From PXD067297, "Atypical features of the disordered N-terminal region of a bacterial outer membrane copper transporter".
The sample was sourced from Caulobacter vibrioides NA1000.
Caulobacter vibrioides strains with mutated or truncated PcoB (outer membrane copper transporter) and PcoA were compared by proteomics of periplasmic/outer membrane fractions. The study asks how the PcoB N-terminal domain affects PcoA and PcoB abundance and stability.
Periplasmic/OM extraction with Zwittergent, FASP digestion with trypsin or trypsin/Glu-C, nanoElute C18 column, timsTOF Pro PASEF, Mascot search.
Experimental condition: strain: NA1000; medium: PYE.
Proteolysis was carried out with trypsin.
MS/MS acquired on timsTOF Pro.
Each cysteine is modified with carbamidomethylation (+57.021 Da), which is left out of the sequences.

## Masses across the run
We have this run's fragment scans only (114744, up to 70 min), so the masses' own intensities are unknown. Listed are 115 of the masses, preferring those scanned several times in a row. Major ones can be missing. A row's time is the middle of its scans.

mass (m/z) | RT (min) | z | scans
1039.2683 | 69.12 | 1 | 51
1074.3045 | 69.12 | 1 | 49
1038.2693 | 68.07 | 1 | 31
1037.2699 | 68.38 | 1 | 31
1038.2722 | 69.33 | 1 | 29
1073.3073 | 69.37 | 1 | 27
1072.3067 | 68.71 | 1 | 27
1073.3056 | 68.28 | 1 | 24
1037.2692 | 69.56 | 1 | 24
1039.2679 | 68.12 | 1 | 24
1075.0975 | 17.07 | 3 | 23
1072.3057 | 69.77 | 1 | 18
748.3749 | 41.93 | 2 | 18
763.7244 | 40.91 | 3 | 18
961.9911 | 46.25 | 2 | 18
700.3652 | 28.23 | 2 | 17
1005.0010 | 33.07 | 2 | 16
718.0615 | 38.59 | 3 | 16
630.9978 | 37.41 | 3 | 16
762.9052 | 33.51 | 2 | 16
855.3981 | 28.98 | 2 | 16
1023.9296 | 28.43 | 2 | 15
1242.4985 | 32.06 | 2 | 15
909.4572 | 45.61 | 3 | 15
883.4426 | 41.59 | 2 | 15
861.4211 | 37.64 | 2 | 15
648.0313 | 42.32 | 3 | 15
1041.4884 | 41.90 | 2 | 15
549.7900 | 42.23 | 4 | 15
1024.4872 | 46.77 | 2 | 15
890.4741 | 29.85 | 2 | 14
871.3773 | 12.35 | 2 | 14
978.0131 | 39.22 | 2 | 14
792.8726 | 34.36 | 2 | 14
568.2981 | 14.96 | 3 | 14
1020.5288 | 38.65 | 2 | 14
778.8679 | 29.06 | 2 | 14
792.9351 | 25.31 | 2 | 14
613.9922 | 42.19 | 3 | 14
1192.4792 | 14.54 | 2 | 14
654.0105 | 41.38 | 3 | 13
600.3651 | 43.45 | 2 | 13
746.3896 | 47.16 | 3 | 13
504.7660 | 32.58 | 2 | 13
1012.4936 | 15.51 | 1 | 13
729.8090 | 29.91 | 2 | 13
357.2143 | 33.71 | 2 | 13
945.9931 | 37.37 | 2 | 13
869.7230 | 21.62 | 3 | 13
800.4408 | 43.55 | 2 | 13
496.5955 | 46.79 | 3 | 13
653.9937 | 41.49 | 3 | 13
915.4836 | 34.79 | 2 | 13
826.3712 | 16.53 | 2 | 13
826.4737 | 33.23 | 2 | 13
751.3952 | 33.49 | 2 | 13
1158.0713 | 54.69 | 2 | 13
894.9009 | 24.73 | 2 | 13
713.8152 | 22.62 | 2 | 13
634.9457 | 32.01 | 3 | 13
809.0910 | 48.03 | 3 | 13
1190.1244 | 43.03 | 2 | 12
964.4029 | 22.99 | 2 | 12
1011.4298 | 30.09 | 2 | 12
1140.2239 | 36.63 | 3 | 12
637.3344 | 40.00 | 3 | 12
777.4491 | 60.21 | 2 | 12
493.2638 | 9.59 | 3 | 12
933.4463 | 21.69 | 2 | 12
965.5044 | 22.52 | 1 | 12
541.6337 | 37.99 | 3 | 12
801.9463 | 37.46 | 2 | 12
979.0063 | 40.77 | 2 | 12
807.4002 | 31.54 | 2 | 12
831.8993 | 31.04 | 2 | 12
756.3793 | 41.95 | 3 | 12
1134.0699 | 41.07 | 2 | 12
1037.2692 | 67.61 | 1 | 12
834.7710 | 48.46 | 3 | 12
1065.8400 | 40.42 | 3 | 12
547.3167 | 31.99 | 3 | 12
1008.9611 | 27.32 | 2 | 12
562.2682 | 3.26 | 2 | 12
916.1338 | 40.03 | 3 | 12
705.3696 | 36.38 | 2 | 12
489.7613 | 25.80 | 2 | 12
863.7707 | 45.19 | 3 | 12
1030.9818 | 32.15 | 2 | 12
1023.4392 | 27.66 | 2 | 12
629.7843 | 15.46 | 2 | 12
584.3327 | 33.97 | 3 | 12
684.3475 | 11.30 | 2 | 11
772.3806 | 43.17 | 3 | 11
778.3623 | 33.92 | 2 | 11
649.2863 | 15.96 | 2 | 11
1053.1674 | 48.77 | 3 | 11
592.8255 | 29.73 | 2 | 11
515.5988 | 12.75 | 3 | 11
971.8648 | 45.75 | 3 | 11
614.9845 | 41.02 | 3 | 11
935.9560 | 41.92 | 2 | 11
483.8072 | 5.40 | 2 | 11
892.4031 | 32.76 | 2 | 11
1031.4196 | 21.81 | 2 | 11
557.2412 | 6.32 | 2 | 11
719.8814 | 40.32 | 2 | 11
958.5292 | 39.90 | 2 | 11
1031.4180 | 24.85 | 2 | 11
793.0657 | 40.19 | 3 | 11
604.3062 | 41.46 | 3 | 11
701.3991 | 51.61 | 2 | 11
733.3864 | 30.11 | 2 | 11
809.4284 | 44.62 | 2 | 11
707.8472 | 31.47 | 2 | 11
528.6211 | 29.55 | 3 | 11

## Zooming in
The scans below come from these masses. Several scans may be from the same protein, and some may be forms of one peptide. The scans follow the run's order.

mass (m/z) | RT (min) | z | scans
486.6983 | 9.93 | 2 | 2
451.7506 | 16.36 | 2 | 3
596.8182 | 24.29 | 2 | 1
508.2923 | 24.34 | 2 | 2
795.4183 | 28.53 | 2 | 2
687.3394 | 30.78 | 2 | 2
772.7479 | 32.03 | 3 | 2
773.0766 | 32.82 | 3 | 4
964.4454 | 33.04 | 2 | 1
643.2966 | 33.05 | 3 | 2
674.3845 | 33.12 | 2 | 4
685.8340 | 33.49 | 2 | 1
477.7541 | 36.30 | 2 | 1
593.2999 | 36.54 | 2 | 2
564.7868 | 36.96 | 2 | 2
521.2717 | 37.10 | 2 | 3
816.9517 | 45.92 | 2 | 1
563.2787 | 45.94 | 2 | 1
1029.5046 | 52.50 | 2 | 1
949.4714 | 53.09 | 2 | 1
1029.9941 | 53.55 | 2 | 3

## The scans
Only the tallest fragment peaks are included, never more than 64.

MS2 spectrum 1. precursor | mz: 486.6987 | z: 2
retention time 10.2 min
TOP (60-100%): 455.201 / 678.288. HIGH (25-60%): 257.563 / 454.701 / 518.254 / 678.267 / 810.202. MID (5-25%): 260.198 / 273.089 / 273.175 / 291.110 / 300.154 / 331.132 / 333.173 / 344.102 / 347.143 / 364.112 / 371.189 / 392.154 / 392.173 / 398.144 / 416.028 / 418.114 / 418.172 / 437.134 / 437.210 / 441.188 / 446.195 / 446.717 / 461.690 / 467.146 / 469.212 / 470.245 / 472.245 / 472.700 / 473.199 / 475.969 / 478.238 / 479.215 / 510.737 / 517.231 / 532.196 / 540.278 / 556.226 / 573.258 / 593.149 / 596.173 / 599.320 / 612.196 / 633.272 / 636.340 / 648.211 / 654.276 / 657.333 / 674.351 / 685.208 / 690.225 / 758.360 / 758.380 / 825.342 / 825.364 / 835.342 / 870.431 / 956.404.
Ions assigned: 333.173 y3 +GEK | 518.254 y6 +GGA | 678.288 y7 +C | 825.364 y8 +F | 331.132 y7-17^2 | 437.134 b3-18 | 454.701 parent-64^2
Match: M[+15.9949]FCGGAGEK
Confidence: 99%
Alternatives: none
Source protein: Phosphate-binding protein (CCNA_01583, A0A0H3C9T4)

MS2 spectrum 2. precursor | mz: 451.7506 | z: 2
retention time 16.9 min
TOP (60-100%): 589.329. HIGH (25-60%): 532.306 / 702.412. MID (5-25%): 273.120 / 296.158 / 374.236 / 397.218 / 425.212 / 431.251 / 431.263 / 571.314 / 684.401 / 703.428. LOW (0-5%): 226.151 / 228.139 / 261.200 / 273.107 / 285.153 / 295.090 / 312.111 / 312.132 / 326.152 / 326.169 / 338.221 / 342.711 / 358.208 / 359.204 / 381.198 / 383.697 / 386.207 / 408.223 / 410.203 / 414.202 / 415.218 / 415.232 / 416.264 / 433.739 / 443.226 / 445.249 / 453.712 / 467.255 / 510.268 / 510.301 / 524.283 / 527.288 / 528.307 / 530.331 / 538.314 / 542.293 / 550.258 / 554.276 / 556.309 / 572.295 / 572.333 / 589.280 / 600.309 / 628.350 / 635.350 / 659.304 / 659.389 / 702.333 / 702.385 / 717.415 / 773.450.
Ions assigned: 374.236 y4 | 431.263 y5 +G | 532.306 y6 +T | 589.329 y7 +G | 702.412 y8 +L | 773.450 y9 +A | 571.314 y7-18 | 572.295 y7-17 | 684.401 y8-18 | 296.158 b3-18 | 273.120 int(GTGG) | 285.153 int(GGGI)
Match: EALGTGGGIK
Confidence: 99%
Alternatives: none
Source protein: Phosphate-binding protein (CCNA_01583, A0A0H3C9T4)

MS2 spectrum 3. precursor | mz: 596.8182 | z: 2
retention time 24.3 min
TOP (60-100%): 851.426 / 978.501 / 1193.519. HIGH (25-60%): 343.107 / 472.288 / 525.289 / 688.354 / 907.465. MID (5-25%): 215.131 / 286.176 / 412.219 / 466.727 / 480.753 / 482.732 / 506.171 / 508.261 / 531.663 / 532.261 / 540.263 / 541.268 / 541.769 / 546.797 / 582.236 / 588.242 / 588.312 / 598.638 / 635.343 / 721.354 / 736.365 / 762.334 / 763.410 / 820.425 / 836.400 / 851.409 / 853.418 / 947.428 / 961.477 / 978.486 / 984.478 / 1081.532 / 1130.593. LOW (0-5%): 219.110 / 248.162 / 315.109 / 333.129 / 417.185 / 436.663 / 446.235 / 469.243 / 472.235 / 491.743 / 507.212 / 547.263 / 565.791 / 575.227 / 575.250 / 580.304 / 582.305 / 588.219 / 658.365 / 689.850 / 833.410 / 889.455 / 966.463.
Ions assigned: 472.288 y4 | 763.410 y6 +QY | 820.425 y7 +G | 907.465 y8 +S | 978.501 y9 +A | 286.176 b3 +TIA | 721.354 b7 | 889.455 y8-18 | 961.477 y9-17 | 480.753 y9-18^2 | 412.219 b5-18 | 541.268 b6-17 | 588.312 parent-17^2
Match: TIASGQYPLSR
Confidence: 99%
Alternatives: none
Source protein: Phosphate-binding protein (CCNA_01583, A0A0H3C9T4)

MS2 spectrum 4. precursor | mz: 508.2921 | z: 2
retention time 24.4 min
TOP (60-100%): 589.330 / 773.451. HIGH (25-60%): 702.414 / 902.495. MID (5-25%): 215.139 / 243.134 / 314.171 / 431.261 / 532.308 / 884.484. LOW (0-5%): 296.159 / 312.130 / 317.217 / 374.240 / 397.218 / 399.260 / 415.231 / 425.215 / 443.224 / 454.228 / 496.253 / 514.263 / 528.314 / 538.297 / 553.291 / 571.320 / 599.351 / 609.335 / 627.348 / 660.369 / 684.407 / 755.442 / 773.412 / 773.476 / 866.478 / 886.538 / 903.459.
Relative to scan 2, the neutral mass is about 113.08 Da heavier. Recurring here: that scan's y4, y5, y6, y7, y8 and y9.
Ions assigned: 317.217 y3 +GIK | 374.240 y4 +G | 431.261 y5 +G | 532.308 y6 +T | 589.330 y7 +G | 702.414 y8 +L | 773.451 y9 +A | 902.495 y10 +E | 243.134 b2 +IE | 314.171 b3 +A | 571.320 y7-18 | 684.407 y8-18 | 755.442 y9-18 | 884.484 y10-18 | 296.159 b3-18 | 215.139 a2
Match: IEALGTGGGIK
Confidence: 99%
Alternatives: none
Source protein: Phosphate-binding protein (CCNA_01583, A0A0H3C9T4)

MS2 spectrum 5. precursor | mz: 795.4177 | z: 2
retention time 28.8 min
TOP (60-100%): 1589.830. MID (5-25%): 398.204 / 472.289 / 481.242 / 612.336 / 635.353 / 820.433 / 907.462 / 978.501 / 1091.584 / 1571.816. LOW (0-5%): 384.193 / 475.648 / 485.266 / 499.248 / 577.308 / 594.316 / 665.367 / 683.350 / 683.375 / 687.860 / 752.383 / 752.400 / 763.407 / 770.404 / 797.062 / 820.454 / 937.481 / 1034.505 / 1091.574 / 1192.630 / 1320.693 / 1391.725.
Relative to scan 3, the neutral mass is about 397.20 Da heavier. Recurring here: scan 3's y4, y6, y7, y8 and y9. Moved by the same mass: scan 3's b3 to 683.375 (b7 here).
Ions assigned: 472.289 y4 | 635.353 y5 +Y | 763.407 y6 +Q | 820.433 y7 +G | 907.462 y8 +S | 978.501 y9 +A | 1091.584 y10 +I | 1192.630 y11 +T | 1320.693 y12 +Q | 1391.725 y13 +A | 398.204 b4 | 499.248 b5 +T | 612.336 b6 +I | 683.375 b7 +A | 770.404 b8 +S | 687.860 y13-17^2 | 481.242 b5-18 | 665.367 b7-18 | 752.400 b8-18 | 937.481 b10-18 | 1589.830 parent
Match: PTAQTIASGQYPLSR
Confidence: 99%
Alternatives: none
Source protein: Phosphate-binding protein (CCNA_01583, A0A0H3C9T4)

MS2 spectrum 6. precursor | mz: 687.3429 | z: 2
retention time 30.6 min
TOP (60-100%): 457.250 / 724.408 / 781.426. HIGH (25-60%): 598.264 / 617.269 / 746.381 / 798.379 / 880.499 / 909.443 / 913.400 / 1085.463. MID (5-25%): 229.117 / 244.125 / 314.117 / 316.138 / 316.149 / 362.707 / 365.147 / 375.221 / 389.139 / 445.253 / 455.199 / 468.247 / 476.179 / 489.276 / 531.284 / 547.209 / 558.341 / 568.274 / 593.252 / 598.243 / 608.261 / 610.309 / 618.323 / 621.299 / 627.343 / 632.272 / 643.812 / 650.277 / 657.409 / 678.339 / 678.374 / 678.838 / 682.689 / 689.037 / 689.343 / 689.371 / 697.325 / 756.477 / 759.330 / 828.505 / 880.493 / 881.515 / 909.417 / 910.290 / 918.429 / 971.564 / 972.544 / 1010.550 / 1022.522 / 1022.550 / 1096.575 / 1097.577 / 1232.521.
Ions assigned: 457.250 y4 | 724.408 y7 +PGL | 362.707 y7^2 | 781.426 y8 +G | 880.499 y9 +V | 1096.575 y11 +SE | 365.147 b3 +SW[+3.9949]S | 593.252 b5 +EV | 650.277 b6 +G | 476.179 b4-18 | 632.272 b6-18 | 678.339 parent-18^2 | 316.149 int(SEV) | 678.838 parent-18^2 isotope | 1097.577 y11 isotope
Match: SW[+3.9949]SEVGPGLPNAR
Confidence: 85%
Alternatives: none
Source protein: Phosphate-binding protein (CCNA_01583, A0A0H3C9T4)

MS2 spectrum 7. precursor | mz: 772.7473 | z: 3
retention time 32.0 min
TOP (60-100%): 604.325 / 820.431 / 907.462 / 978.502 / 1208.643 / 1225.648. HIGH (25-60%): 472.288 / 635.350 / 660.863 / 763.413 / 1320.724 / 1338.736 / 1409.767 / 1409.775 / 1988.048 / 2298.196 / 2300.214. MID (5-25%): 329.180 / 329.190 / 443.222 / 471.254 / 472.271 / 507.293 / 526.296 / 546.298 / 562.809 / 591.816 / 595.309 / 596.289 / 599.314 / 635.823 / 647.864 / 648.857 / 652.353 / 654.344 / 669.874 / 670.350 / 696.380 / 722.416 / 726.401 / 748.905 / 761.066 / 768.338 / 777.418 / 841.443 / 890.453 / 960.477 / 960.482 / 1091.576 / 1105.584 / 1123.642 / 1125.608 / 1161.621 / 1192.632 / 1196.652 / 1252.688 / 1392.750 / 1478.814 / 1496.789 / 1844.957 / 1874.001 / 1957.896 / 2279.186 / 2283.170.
Against scan 5, the neutral mass is about 726.40 Da heavier. Recurring here: scan 5's y4, y5, y6, y7, y8, y9, y10 and y11. Moved by the same mass: that scan's b5 to 1225.648 (b13 here), b6 to 1338.736 (b14 here), b7 to 1409.775 (b15 here), b8 to 1496.789 (b16 here).
Ions assigned: 472.288 y4 | 635.350 y5 +Y | 763.413 y6 +Q | 820.431 y7 +G | 907.462 y8 +S | 978.502 y9 +A | 1091.576 y10 +I | 546.298 y10^2 | 1192.632 y11 +T | 696.380 y13^2 +AQ | 1874.001 y18 | 1988.048 y19 +N | 329.180 b4 | 443.222 b5 +N | 599.314 b7 +GV | 562.809 b12^2 | 1225.648 b13 +T | 1338.736 b14 +I | 669.874 b14^2 | 1409.775 b15 +A | 1496.789 b16 +S | 748.905 b16^2 | 777.418 b17^2 +G | 841.443 b18^2 +Q | 1844.957 b19 +Y | 890.453 y8-17 | 960.482 y9-18 | 1208.643 b13-17 | 604.325 b13-18^2 | 1320.724 b14-18 | 660.863 b14-18^2 | 1392.750 b15-17 | 1478.814 b16-18
Match: GASINGVKPTAQTIASGQYPLSR
Confidence: 99%
Alternatives: none
Source protein: Phosphate-binding protein (CCNA_01583, A0A0H3C9T4)

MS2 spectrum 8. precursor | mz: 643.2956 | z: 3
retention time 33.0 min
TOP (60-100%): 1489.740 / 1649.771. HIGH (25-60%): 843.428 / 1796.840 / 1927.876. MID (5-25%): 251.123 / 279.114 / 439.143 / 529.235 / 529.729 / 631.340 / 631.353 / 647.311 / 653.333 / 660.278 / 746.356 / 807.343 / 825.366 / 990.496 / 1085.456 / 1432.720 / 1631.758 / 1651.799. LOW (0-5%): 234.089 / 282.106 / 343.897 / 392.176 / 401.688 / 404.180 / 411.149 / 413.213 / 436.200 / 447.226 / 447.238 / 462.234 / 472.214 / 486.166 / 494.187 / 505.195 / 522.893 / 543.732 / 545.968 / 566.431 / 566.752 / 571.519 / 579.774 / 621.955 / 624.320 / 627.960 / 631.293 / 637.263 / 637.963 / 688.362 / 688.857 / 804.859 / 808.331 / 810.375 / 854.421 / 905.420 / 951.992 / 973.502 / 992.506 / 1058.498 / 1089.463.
Ions assigned: 447.226 y4 | 631.353 y6 +IA | 843.428 y8 +PD | 990.496 y9 +F | 624.320 y11^2 +EK | 688.362 y13^2 +AG | 1432.720 y14 +G | 1489.740 y15 +G | 1649.771 y16 +C | 1796.840 y17 +F | 279.114 b2 +MF | 439.143 b3 +C | 1085.456 b10 | 413.213 y8-18^2 | 1631.758 y16-18 | 825.366 b16-17^2 | 251.123 a2 | 411.149 a3 | 1927.876 parent | 462.234 int(GEKF)
Match: MFCGGAGEKFPDIANASR
Confidence: 99%
Alternatives: none
Source protein: Phosphate-binding protein (CCNA_01583, A0A0H3C9T4)

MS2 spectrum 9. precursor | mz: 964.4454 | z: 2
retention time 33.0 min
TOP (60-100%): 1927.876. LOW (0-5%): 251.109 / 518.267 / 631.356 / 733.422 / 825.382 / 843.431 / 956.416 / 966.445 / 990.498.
Same neutral mass as scan 8, in a different charge state and at about the same time. The peaks in common include scan 8's y6, y8 and y9.
Ions assigned: 518.267 y5 | 631.356 y6 +I | 843.431 y8 +PD | 990.498 y9 +F | 825.382 y16^2 | 1927.876 parent
Match: MFCGGAGEKFPDIANASR
Confidence: 90%
Alternatives: none
Source protein: Phosphate-binding protein (CCNA_01583, A0A0H3C9T4)

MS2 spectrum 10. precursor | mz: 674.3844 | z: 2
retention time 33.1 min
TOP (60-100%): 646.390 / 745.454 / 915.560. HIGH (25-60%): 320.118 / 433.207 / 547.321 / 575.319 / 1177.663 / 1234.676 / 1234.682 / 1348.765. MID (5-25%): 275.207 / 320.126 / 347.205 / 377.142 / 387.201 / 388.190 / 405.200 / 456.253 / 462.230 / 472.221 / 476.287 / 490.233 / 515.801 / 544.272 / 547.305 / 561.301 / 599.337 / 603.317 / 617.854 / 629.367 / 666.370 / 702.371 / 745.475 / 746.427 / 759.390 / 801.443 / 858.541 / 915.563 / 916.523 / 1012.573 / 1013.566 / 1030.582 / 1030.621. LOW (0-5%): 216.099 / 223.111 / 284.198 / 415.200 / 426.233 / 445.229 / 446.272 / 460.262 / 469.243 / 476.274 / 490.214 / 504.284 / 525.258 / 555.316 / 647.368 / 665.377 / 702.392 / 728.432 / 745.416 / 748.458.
Ions assigned: 275.207 y2 +KK | 476.287 y4 +SN | 547.321 y5 +A | 646.390 y6 +V | 745.454 y7 +V | 858.541 y8 +I | 915.563 y9 +G | 1030.582 y10 +D | 515.801 y10^2 | 1177.663 y11 +F | 1234.676 y12 +G | 617.854 y12^2 | 433.207 b4 | 490.233 b5 +G | 603.317 b6 +I | 702.392 b7 +V | 801.443 b8 +V | 629.367 y6-17 | 728.432 y7-17 | 1012.573 y10-18 | 1013.566 y10-17 | 415.200 b4-18 | 472.221 b5-18 | 575.319 a6 | 665.377 parent-18^2 | 320.126 int(GFD)
Match: IGFDGIVVASNKK
Confidence: 99%
Alternatives: none
Source protein: Phosphate-binding protein (CCNA_01583, A0A0H3C9T4)

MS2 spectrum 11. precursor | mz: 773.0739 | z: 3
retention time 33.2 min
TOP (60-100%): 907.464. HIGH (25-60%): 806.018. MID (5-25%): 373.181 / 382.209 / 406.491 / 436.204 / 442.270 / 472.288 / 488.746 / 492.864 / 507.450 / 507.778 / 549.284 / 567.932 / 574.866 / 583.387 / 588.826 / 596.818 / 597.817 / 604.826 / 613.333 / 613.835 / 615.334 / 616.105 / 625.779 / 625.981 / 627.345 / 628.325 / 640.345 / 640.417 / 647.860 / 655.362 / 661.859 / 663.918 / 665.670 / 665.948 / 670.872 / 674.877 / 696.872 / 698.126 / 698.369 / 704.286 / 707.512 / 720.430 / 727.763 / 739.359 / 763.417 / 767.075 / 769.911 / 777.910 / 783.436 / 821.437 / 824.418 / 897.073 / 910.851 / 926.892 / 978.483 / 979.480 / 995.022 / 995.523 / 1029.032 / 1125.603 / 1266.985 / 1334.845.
Ions assigned: 472.288 y4 | 763.417 y6 +QY | 382.209 y6^2 | 907.464 y8 +SG | 596.818 y11^2 +TIA | 995.022 y19^2 | 1125.603 b12 | 777.910 b17^2 | 604.826 b13-18^2 | 661.859 b14-17^2 | 696.872 b15-18^2 | 767.075 parent-18^3 | 995.523 y19^2 isotope
Match: GASIN[+0.9840]GVKPTAQTIASGQYPLSR
Confidence: 35%
Alternatives: GASINGVKPTAQ[+0.9840]TIASGQYPLSR - 5%
The peaks do not settle the modification site.
Source protein: Phosphate-binding protein (CCNA_01583, A0A0H3C9T4), if the peptide is right

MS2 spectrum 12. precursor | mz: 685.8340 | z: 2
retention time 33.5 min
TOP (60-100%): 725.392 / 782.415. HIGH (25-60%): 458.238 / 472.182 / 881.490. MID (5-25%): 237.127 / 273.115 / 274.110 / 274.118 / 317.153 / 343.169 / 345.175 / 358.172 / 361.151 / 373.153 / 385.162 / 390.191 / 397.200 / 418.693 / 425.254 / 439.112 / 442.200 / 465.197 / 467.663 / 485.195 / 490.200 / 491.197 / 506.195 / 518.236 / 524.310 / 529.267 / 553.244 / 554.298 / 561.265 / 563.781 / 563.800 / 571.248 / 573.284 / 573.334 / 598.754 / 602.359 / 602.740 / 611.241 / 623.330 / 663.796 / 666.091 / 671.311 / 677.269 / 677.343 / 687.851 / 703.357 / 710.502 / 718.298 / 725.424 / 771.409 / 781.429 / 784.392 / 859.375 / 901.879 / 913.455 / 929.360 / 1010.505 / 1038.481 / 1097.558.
Ions assigned: 458.238 y4 | 725.392 y7 +PGL | 782.415 y8 +G | 881.490 y9 +V | 1097.558 y11 +SE | 274.118 b2 +SW | 361.151 b3 +S | 490.200 b4 +E | 913.455 b9 | 1010.505 b10 +P | 554.298 y5-17 | 472.182 b4-18 | 571.248 b5-18
Match: SWSEVGPGLPN[+0.9840]AR
Confidence: 90%
Alternatives: none
Source protein: Phosphate-binding protein (CCNA_01583, A0A0H3C9T4)

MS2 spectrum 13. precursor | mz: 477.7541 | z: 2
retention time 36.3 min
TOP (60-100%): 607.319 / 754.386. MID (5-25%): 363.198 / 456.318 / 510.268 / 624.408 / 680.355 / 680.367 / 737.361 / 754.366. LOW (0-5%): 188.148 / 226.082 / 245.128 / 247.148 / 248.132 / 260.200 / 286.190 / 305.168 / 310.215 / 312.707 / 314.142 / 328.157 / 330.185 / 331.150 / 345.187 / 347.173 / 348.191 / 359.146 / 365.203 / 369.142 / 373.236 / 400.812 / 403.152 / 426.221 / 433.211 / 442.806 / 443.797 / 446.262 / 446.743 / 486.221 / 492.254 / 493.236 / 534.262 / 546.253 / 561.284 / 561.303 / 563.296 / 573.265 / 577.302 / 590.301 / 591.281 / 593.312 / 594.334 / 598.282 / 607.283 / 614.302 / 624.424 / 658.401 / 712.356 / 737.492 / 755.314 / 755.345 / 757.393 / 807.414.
Ions assigned: 363.198 y3 +STR | 510.268 y4 +F | 607.319 y5 +P | 754.386 y6 +F | 348.191 b3 +TVF | 345.187 y3-18 | 492.254 y4-18 | 493.236 y4-17 | 737.361 y6-17 | 245.128 int(FP)
Match: TVFPFSTR
Confidence: 98%
Alternatives: none
Source protein: Phosphate-binding protein (CCNA_01583, A0A0H3C9T4)

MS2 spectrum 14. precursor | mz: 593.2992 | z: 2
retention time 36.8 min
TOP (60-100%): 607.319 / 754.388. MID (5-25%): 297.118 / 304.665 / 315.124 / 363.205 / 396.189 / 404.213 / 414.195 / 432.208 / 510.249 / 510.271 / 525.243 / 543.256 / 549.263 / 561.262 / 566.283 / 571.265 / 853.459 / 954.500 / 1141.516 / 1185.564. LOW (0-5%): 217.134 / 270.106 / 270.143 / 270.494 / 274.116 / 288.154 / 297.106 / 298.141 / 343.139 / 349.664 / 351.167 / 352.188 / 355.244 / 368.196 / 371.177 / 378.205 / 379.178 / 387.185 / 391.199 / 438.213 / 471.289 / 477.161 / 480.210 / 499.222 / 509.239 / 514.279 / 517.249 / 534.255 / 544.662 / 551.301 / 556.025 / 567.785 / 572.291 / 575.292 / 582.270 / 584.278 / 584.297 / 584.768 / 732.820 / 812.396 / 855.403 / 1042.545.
Against scan 13, the neutral mass is about 231.09 Da heavier. The peaks in common include scan 13's y3, y4, y5 and y6.
Ions assigned: 363.205 y3 +STR | 510.271 y4 +F | 607.319 y5 +P | 754.388 y6 +F | 853.459 y7 +V | 954.500 y8 +T | 432.208 b5 | 315.124 b4-18 | 414.195 b5-18 | 561.262 b6-18 | 404.213 a5 | 584.297 parent-18^2 | 270.143 int(STV-18) | 288.154 int(STV)
Match: GSSTVFPFSTR
Confidence: 99%
Alternatives: none
Source protein: Phosphate-binding protein (CCNA_01583, A0A0H3C9T4)

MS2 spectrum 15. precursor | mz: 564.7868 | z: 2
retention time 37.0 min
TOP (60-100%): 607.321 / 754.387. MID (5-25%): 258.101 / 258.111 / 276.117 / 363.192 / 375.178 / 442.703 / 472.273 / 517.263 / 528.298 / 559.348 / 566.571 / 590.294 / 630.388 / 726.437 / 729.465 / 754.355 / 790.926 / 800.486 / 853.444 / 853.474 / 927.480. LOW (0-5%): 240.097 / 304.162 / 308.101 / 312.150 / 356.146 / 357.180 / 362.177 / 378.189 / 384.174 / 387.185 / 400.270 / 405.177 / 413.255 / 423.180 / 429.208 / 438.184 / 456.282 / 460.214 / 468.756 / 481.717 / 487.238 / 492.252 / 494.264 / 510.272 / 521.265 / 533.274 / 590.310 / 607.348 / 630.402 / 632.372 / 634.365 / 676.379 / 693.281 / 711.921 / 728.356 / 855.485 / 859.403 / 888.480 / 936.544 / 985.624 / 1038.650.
Relative to scan 14, this peptide measures about 57.02 Da lighter. Shared peaks include scan 14's y4, y5, y6 and y7. Moved by the same mass: scan 14's b5 to 375.178 (b4 here).
Ions assigned: 363.192 y3 +STR | 510.272 y4 +F | 607.321 y5 +P | 304.162 y5^2 | 754.387 y6 +F | 853.444 y7 +V | 521.265 y9^2 +ST | 276.117 b3 +SST | 375.178 b4 +V | 492.252 y4-18 | 590.294 y5-17 | 468.756 y8-18^2 | 258.111 b3-18 | 357.180 b4-18
Match: SSTVFPFSTR
Confidence: 99%
Alternatives: none
Source protein: Phosphate-binding protein (CCNA_01583, A0A0H3C9T4)

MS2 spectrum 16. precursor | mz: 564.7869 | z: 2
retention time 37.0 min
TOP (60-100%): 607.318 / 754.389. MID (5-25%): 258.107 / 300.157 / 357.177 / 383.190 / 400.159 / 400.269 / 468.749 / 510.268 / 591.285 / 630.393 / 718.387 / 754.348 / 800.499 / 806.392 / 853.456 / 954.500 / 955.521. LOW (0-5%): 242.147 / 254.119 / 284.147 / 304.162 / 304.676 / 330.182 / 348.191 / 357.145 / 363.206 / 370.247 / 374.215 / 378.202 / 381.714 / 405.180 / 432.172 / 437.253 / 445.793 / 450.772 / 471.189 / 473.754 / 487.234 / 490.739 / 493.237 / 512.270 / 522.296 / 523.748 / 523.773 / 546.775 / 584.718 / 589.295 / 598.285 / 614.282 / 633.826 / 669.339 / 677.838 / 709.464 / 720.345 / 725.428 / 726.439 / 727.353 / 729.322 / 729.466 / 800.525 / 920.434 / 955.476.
Same precursor as scan 15 and at about the same time. Recurring here: scan 15's y4, y5, y5^2, y6 and y7.
Ions assigned: 510.268 y4 | 607.318 y5 +P | 304.162 y5^2 | 754.389 y6 +F | 853.456 y7 +V | 954.500 y8 +T | 493.237 y4-17 | 468.749 y8-18^2 | 512.270 y9-18^2 | 258.107 b3-18 | 357.177 b4-18 | 330.182 int(TVF-18) | 348.191 int(TVF)
Match: SSTVFPFSTR
Confidence: 99%
Alternatives: none
Source protein: Phosphate-binding protein (CCNA_01583, A0A0H3C9T4)

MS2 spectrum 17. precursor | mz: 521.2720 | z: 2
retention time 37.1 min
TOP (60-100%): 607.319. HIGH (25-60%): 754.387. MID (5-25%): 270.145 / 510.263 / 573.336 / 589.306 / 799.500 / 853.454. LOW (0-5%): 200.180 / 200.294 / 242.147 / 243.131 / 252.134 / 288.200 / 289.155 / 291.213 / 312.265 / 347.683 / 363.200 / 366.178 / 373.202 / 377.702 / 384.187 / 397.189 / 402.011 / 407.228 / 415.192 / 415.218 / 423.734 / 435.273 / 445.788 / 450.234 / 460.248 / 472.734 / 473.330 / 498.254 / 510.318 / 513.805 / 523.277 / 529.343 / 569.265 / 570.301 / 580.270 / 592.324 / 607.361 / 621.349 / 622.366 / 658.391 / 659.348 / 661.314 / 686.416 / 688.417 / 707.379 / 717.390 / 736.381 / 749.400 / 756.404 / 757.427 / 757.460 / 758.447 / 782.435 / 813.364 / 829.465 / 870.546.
Compared with scan 15, this peptide measures about 87.03 Da lighter. Shared peaks include that scan's y3, y4, y5, y6 and y7.
Ions assigned: 363.200 y3 +STR | 510.263 y4 +F | 607.319 y5 +P | 754.387 y6 +F | 377.702 y6^2 | 853.454 y7 +V | 589.306 y5-18 | 736.381 y6-18 | 270.145 b3-18
Match: STVFPFSTR
Confidence: 99%
Alternatives: none
Source protein: Phosphate-binding protein (CCNA_01583, A0A0H3C9T4)

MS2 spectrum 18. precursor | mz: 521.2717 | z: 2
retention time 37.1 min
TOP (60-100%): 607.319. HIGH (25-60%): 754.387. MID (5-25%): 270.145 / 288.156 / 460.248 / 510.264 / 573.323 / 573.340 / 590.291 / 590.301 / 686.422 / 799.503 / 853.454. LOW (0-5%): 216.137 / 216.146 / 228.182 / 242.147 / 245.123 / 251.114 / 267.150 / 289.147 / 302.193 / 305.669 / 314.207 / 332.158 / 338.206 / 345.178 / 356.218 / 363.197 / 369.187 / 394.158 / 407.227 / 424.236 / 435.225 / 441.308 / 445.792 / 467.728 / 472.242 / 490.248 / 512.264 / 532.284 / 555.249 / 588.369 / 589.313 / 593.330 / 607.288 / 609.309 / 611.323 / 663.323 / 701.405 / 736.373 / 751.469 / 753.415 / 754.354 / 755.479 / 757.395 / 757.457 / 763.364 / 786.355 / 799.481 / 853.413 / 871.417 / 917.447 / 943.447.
Same precursor as scan 17 and at about the same time. Shared peaks include that scan's y3, y4, y5, y6 and y7.
Ions assigned: 363.197 y3 +STR | 510.264 y4 +F | 607.319 y5 +P | 754.387 y6 +F | 853.454 y7 +V | 288.156 b3 +STV | 435.225 b4 +F | 532.284 b5 +P | 589.313 y5-18 | 590.291 y5-17 | 736.373 y6-18 | 369.187 y6-17^2 | 270.145 b3-18 | 407.227 a4 | 512.264 parent-18^2 | 332.158 int(PFS)
Match: STVFPFSTR
Confidence: 99%
Alternatives: none
Source protein: Phosphate-binding protein (CCNA_01583, A0A0H3C9T4)

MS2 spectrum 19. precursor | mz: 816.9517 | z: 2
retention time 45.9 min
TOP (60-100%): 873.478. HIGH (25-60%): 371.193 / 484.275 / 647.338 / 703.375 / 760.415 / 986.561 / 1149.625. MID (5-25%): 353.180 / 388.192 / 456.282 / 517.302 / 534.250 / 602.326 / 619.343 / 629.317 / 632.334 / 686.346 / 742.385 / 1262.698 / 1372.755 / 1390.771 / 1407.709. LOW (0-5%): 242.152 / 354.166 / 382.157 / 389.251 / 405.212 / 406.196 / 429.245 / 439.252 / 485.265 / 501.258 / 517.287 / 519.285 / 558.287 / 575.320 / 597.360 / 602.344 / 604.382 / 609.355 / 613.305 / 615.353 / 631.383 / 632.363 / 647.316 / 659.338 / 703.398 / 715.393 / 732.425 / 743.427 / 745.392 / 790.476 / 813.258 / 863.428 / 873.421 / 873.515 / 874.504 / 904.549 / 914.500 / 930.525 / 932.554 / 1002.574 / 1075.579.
Ions assigned: 389.251 y3 +TLR | 517.302 y4 +Q | 632.334 y5 +D | 703.375 y6 +A | 873.478 y8 +GL | 986.561 y9 +L | 1149.625 y10 +Y | 575.320 y10^2 | 1262.698 y11 +L | 1390.771 y12 +Q | 371.193 b3 +LEQ | 484.275 b4 +L | 647.338 b5 +Y | 760.415 b6 +L | 930.525 b8 +GL | 686.346 y6-17 | 485.265 y9-17^2 | 1372.755 y12-18 | 353.180 b3-18 | 354.166 b3-17 | 629.317 b5-18 | 456.282 a4 | 619.343 a5 | 732.425 a6 | 405.212 int(QLY)
Match: LEQLYLGLADQTLR
Confidence: 99%
Alternatives: none
Source protein: Phosphate-binding protein (CCNA_01583, A0A0H3C9T4)

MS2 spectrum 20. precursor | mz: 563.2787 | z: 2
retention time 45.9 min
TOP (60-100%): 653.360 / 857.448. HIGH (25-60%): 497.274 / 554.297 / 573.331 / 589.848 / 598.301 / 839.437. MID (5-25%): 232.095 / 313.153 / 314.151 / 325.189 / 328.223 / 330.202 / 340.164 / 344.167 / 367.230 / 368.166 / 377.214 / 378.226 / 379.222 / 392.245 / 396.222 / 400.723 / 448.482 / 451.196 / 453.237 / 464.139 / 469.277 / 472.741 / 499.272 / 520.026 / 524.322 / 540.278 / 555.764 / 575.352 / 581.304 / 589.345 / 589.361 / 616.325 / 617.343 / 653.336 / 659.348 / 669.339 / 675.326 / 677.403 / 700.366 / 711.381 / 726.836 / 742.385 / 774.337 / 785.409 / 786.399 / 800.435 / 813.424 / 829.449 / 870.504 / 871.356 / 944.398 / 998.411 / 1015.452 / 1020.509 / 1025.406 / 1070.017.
Ions assigned: 742.385 y7 | 813.424 y8 +A | 313.153 b3 +TPN | 497.274 b5 +AL | 554.297 b6 +G | 653.360 b7 +V | 800.435 b8 +F | 857.448 b9 +G | 1020.509 b10 +Y | 839.437 b9-18 | 469.277 a5 | 368.166 int(FGY)
Match: TPNALGVFGYS
Confidence: 99%
Alternatives: none
Source protein: Phosphate-binding protein (CCNA_01583, A0A0H3C9T4)

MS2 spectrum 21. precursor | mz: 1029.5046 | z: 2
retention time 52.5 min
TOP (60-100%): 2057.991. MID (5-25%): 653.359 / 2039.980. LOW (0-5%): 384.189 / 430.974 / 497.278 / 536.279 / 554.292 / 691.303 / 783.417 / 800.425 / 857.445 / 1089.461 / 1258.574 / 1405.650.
Relative to scan 20, this peptide measures about 932.45 Da heavier. The peaks in common include that scan's b5, b6, b7, b8 and b9.
Ions assigned: 691.303 y6 | 1258.574 y11 | 1405.650 y12 +F | 384.189 b4 | 497.278 b5 +L | 554.292 b6 +G | 653.359 b7 +V | 800.425 b8 +F | 857.445 b9 +G | 536.279 b6-18 | 783.417 b8-17 | 2057.991 parent
Match: TPNALGVFGYSFLEENGSR
Confidence: 90%
Alternatives: none
Source protein: Phosphate-binding protein (CCNA_01583, A0A0H3C9T4)

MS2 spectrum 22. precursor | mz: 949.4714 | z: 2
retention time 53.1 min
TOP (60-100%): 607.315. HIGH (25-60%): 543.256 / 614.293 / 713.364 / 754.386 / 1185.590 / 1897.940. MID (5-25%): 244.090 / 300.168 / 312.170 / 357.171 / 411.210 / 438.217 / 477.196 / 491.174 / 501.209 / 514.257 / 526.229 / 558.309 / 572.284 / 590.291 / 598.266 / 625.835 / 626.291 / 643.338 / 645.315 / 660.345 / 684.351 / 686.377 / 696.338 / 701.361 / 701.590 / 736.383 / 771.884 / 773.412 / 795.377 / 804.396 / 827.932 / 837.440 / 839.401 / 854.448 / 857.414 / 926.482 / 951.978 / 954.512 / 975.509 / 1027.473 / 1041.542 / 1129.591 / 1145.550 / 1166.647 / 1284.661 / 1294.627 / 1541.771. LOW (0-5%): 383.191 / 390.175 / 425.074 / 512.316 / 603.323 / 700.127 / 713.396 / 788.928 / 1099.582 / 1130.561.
Relative to scan 14, this peptide measures about 712.34 Da heavier. The peaks in common include that scan's y5, y6 and y8.
Ions assigned: 607.315 y5 | 754.386 y6 +F | 954.512 y8 +TV | 1041.542 y9 +S | 1185.590 y11 +GS | 1284.661 y12 +V | 1541.771 y14 +WA | 827.932 y15^2 +I | 244.090 b2 +DQ | 357.171 b3 +I | 543.256 b4 +W | 614.293 b5 +A | 713.364 b6 +V | 857.414 b8 +GS | 590.291 y5-17 | 736.383 y6-18 | 526.229 b4-17 | 696.338 b6-17 | 839.401 b8-18 | 1027.473 b10-18 | 1897.940 parent | 300.168 int(IW)
Match: DQIWAVGSSTVFPFSTR
Confidence: 99%
Alternatives: none
Source protein: Phosphate-binding protein (CCNA_01583, A0A0H3C9T4)

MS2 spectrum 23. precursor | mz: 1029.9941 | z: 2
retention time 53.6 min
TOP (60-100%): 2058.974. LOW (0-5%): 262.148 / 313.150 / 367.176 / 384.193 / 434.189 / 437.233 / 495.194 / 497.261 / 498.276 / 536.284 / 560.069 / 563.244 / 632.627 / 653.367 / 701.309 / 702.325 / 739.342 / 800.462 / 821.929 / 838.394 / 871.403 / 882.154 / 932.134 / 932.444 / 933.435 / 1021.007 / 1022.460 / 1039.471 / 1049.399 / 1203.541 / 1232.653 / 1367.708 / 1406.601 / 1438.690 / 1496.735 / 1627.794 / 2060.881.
Compared with scan 21, the neutral mass is about 0.98 Da heavier. Shared peaks include that scan's b4 and b7. Shifted by that mass: that scan's y12 to 1406.601.
Ions assigned: 262.148 y2 +SR | 563.244 y5 +EN[+0.9840]G | 1039.471 y9 | 1406.601 y12 +FGY | 838.394 y15^2 +LGV | 313.150 b3 +TPN | 384.193 b4 +A | 653.367 b7 +LGV | 1367.708 b13 | 1496.735 b14 +E | 1022.460 y9-17 | 536.284 b6-18 | 2058.974 parent
Match: TPNALGVFGYSFLEEN[+0.9840]GSR
Confidence: 75%
Alternatives: none
Source protein: Phosphate-binding protein (CCNA_01583, A0A0H3C9T4), if the peptide is right

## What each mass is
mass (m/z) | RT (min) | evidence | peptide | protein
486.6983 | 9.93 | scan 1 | M[+15.9949]FCGGAGEK | Phosphate-binding protein (A0A0H3C9T4)
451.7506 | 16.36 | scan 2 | EALGTGGGIK | Phosphate-binding protein (A0A0H3C9T4)
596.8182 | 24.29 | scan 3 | TIASGQYPLSR | Phosphate-binding protein (A0A0H3C9T4)
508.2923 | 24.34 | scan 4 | IEALGTGGGIK | Phosphate-binding protein (A0A0H3C9T4)
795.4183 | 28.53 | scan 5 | PTAQTIASGQYPLSR | Phosphate-binding protein (A0A0H3C9T4)
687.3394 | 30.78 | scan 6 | SW[+3.9949]SEVGPGLPNAR | Phosphate-binding protein (A0A0H3C9T4)
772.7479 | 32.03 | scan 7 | GASINGVKPTAQTIASGQYPLSR | Phosphate-binding protein (A0A0H3C9T4)
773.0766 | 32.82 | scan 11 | GASIN[+0.9840]GVKPTAQTIASGQYPLSR (only a guess) | Phosphate-binding protein (A0A0H3C9T4), if the peptide is right
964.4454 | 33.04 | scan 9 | MFCGGAGEKFPDIANASR | Phosphate-binding protein (A0A0H3C9T4)
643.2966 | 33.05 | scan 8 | MFCGGAGEKFPDIANASR | Phosphate-binding protein (A0A0H3C9T4)
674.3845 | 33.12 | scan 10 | IGFDGIVVASNKK | Phosphate-binding protein (A0A0H3C9T4)
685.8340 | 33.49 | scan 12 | SWSEVGPGLPN[+0.9840]AR | Phosphate-binding protein (A0A0H3C9T4)
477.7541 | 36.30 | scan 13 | TVFPFSTR | Phosphate-binding protein (A0A0H3C9T4)
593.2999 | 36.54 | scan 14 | GSSTVFPFSTR | Phosphate-binding protein (A0A0H3C9T4)
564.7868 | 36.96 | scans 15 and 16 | SSTVFPFSTR | Phosphate-binding protein (A0A0H3C9T4)
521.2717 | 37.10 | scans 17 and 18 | STVFPFSTR | Phosphate-binding protein (A0A0H3C9T4)
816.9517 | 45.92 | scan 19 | LEQLYLGLADQTLR | Phosphate-binding protein (A0A0H3C9T4)
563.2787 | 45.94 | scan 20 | TPNALGVFGYS | Phosphate-binding protein (A0A0H3C9T4)
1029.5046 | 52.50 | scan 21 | TPNALGVFGYSFLEENGSR | Phosphate-binding protein (A0A0H3C9T4)
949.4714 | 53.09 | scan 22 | DQIWAVGSSTVFPFSTR | Phosphate-binding protein (A0A0H3C9T4)
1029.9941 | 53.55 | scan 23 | TPNALGVFGYSFLEEN[+0.9840]GSR (uncertain) | Phosphate-binding protein (A0A0H3C9T4), if the peptide is right

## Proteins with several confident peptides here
- Scans 1, 2, 3, 4, 5, 6, 7, 8, 9, 10, 12, 13, 14, 15, 16, 17, 18, 19, 20, 21 and 22: 17 peptides of Phosphate-binding protein (CCNA_01583, A0A0H3C9T4). These scans cover residues 25-41, 57-85, 108-120, 128-141, 152-164, 236-254 and 257-279 of its 346 residues. Scans 11 and 23 may belong here too.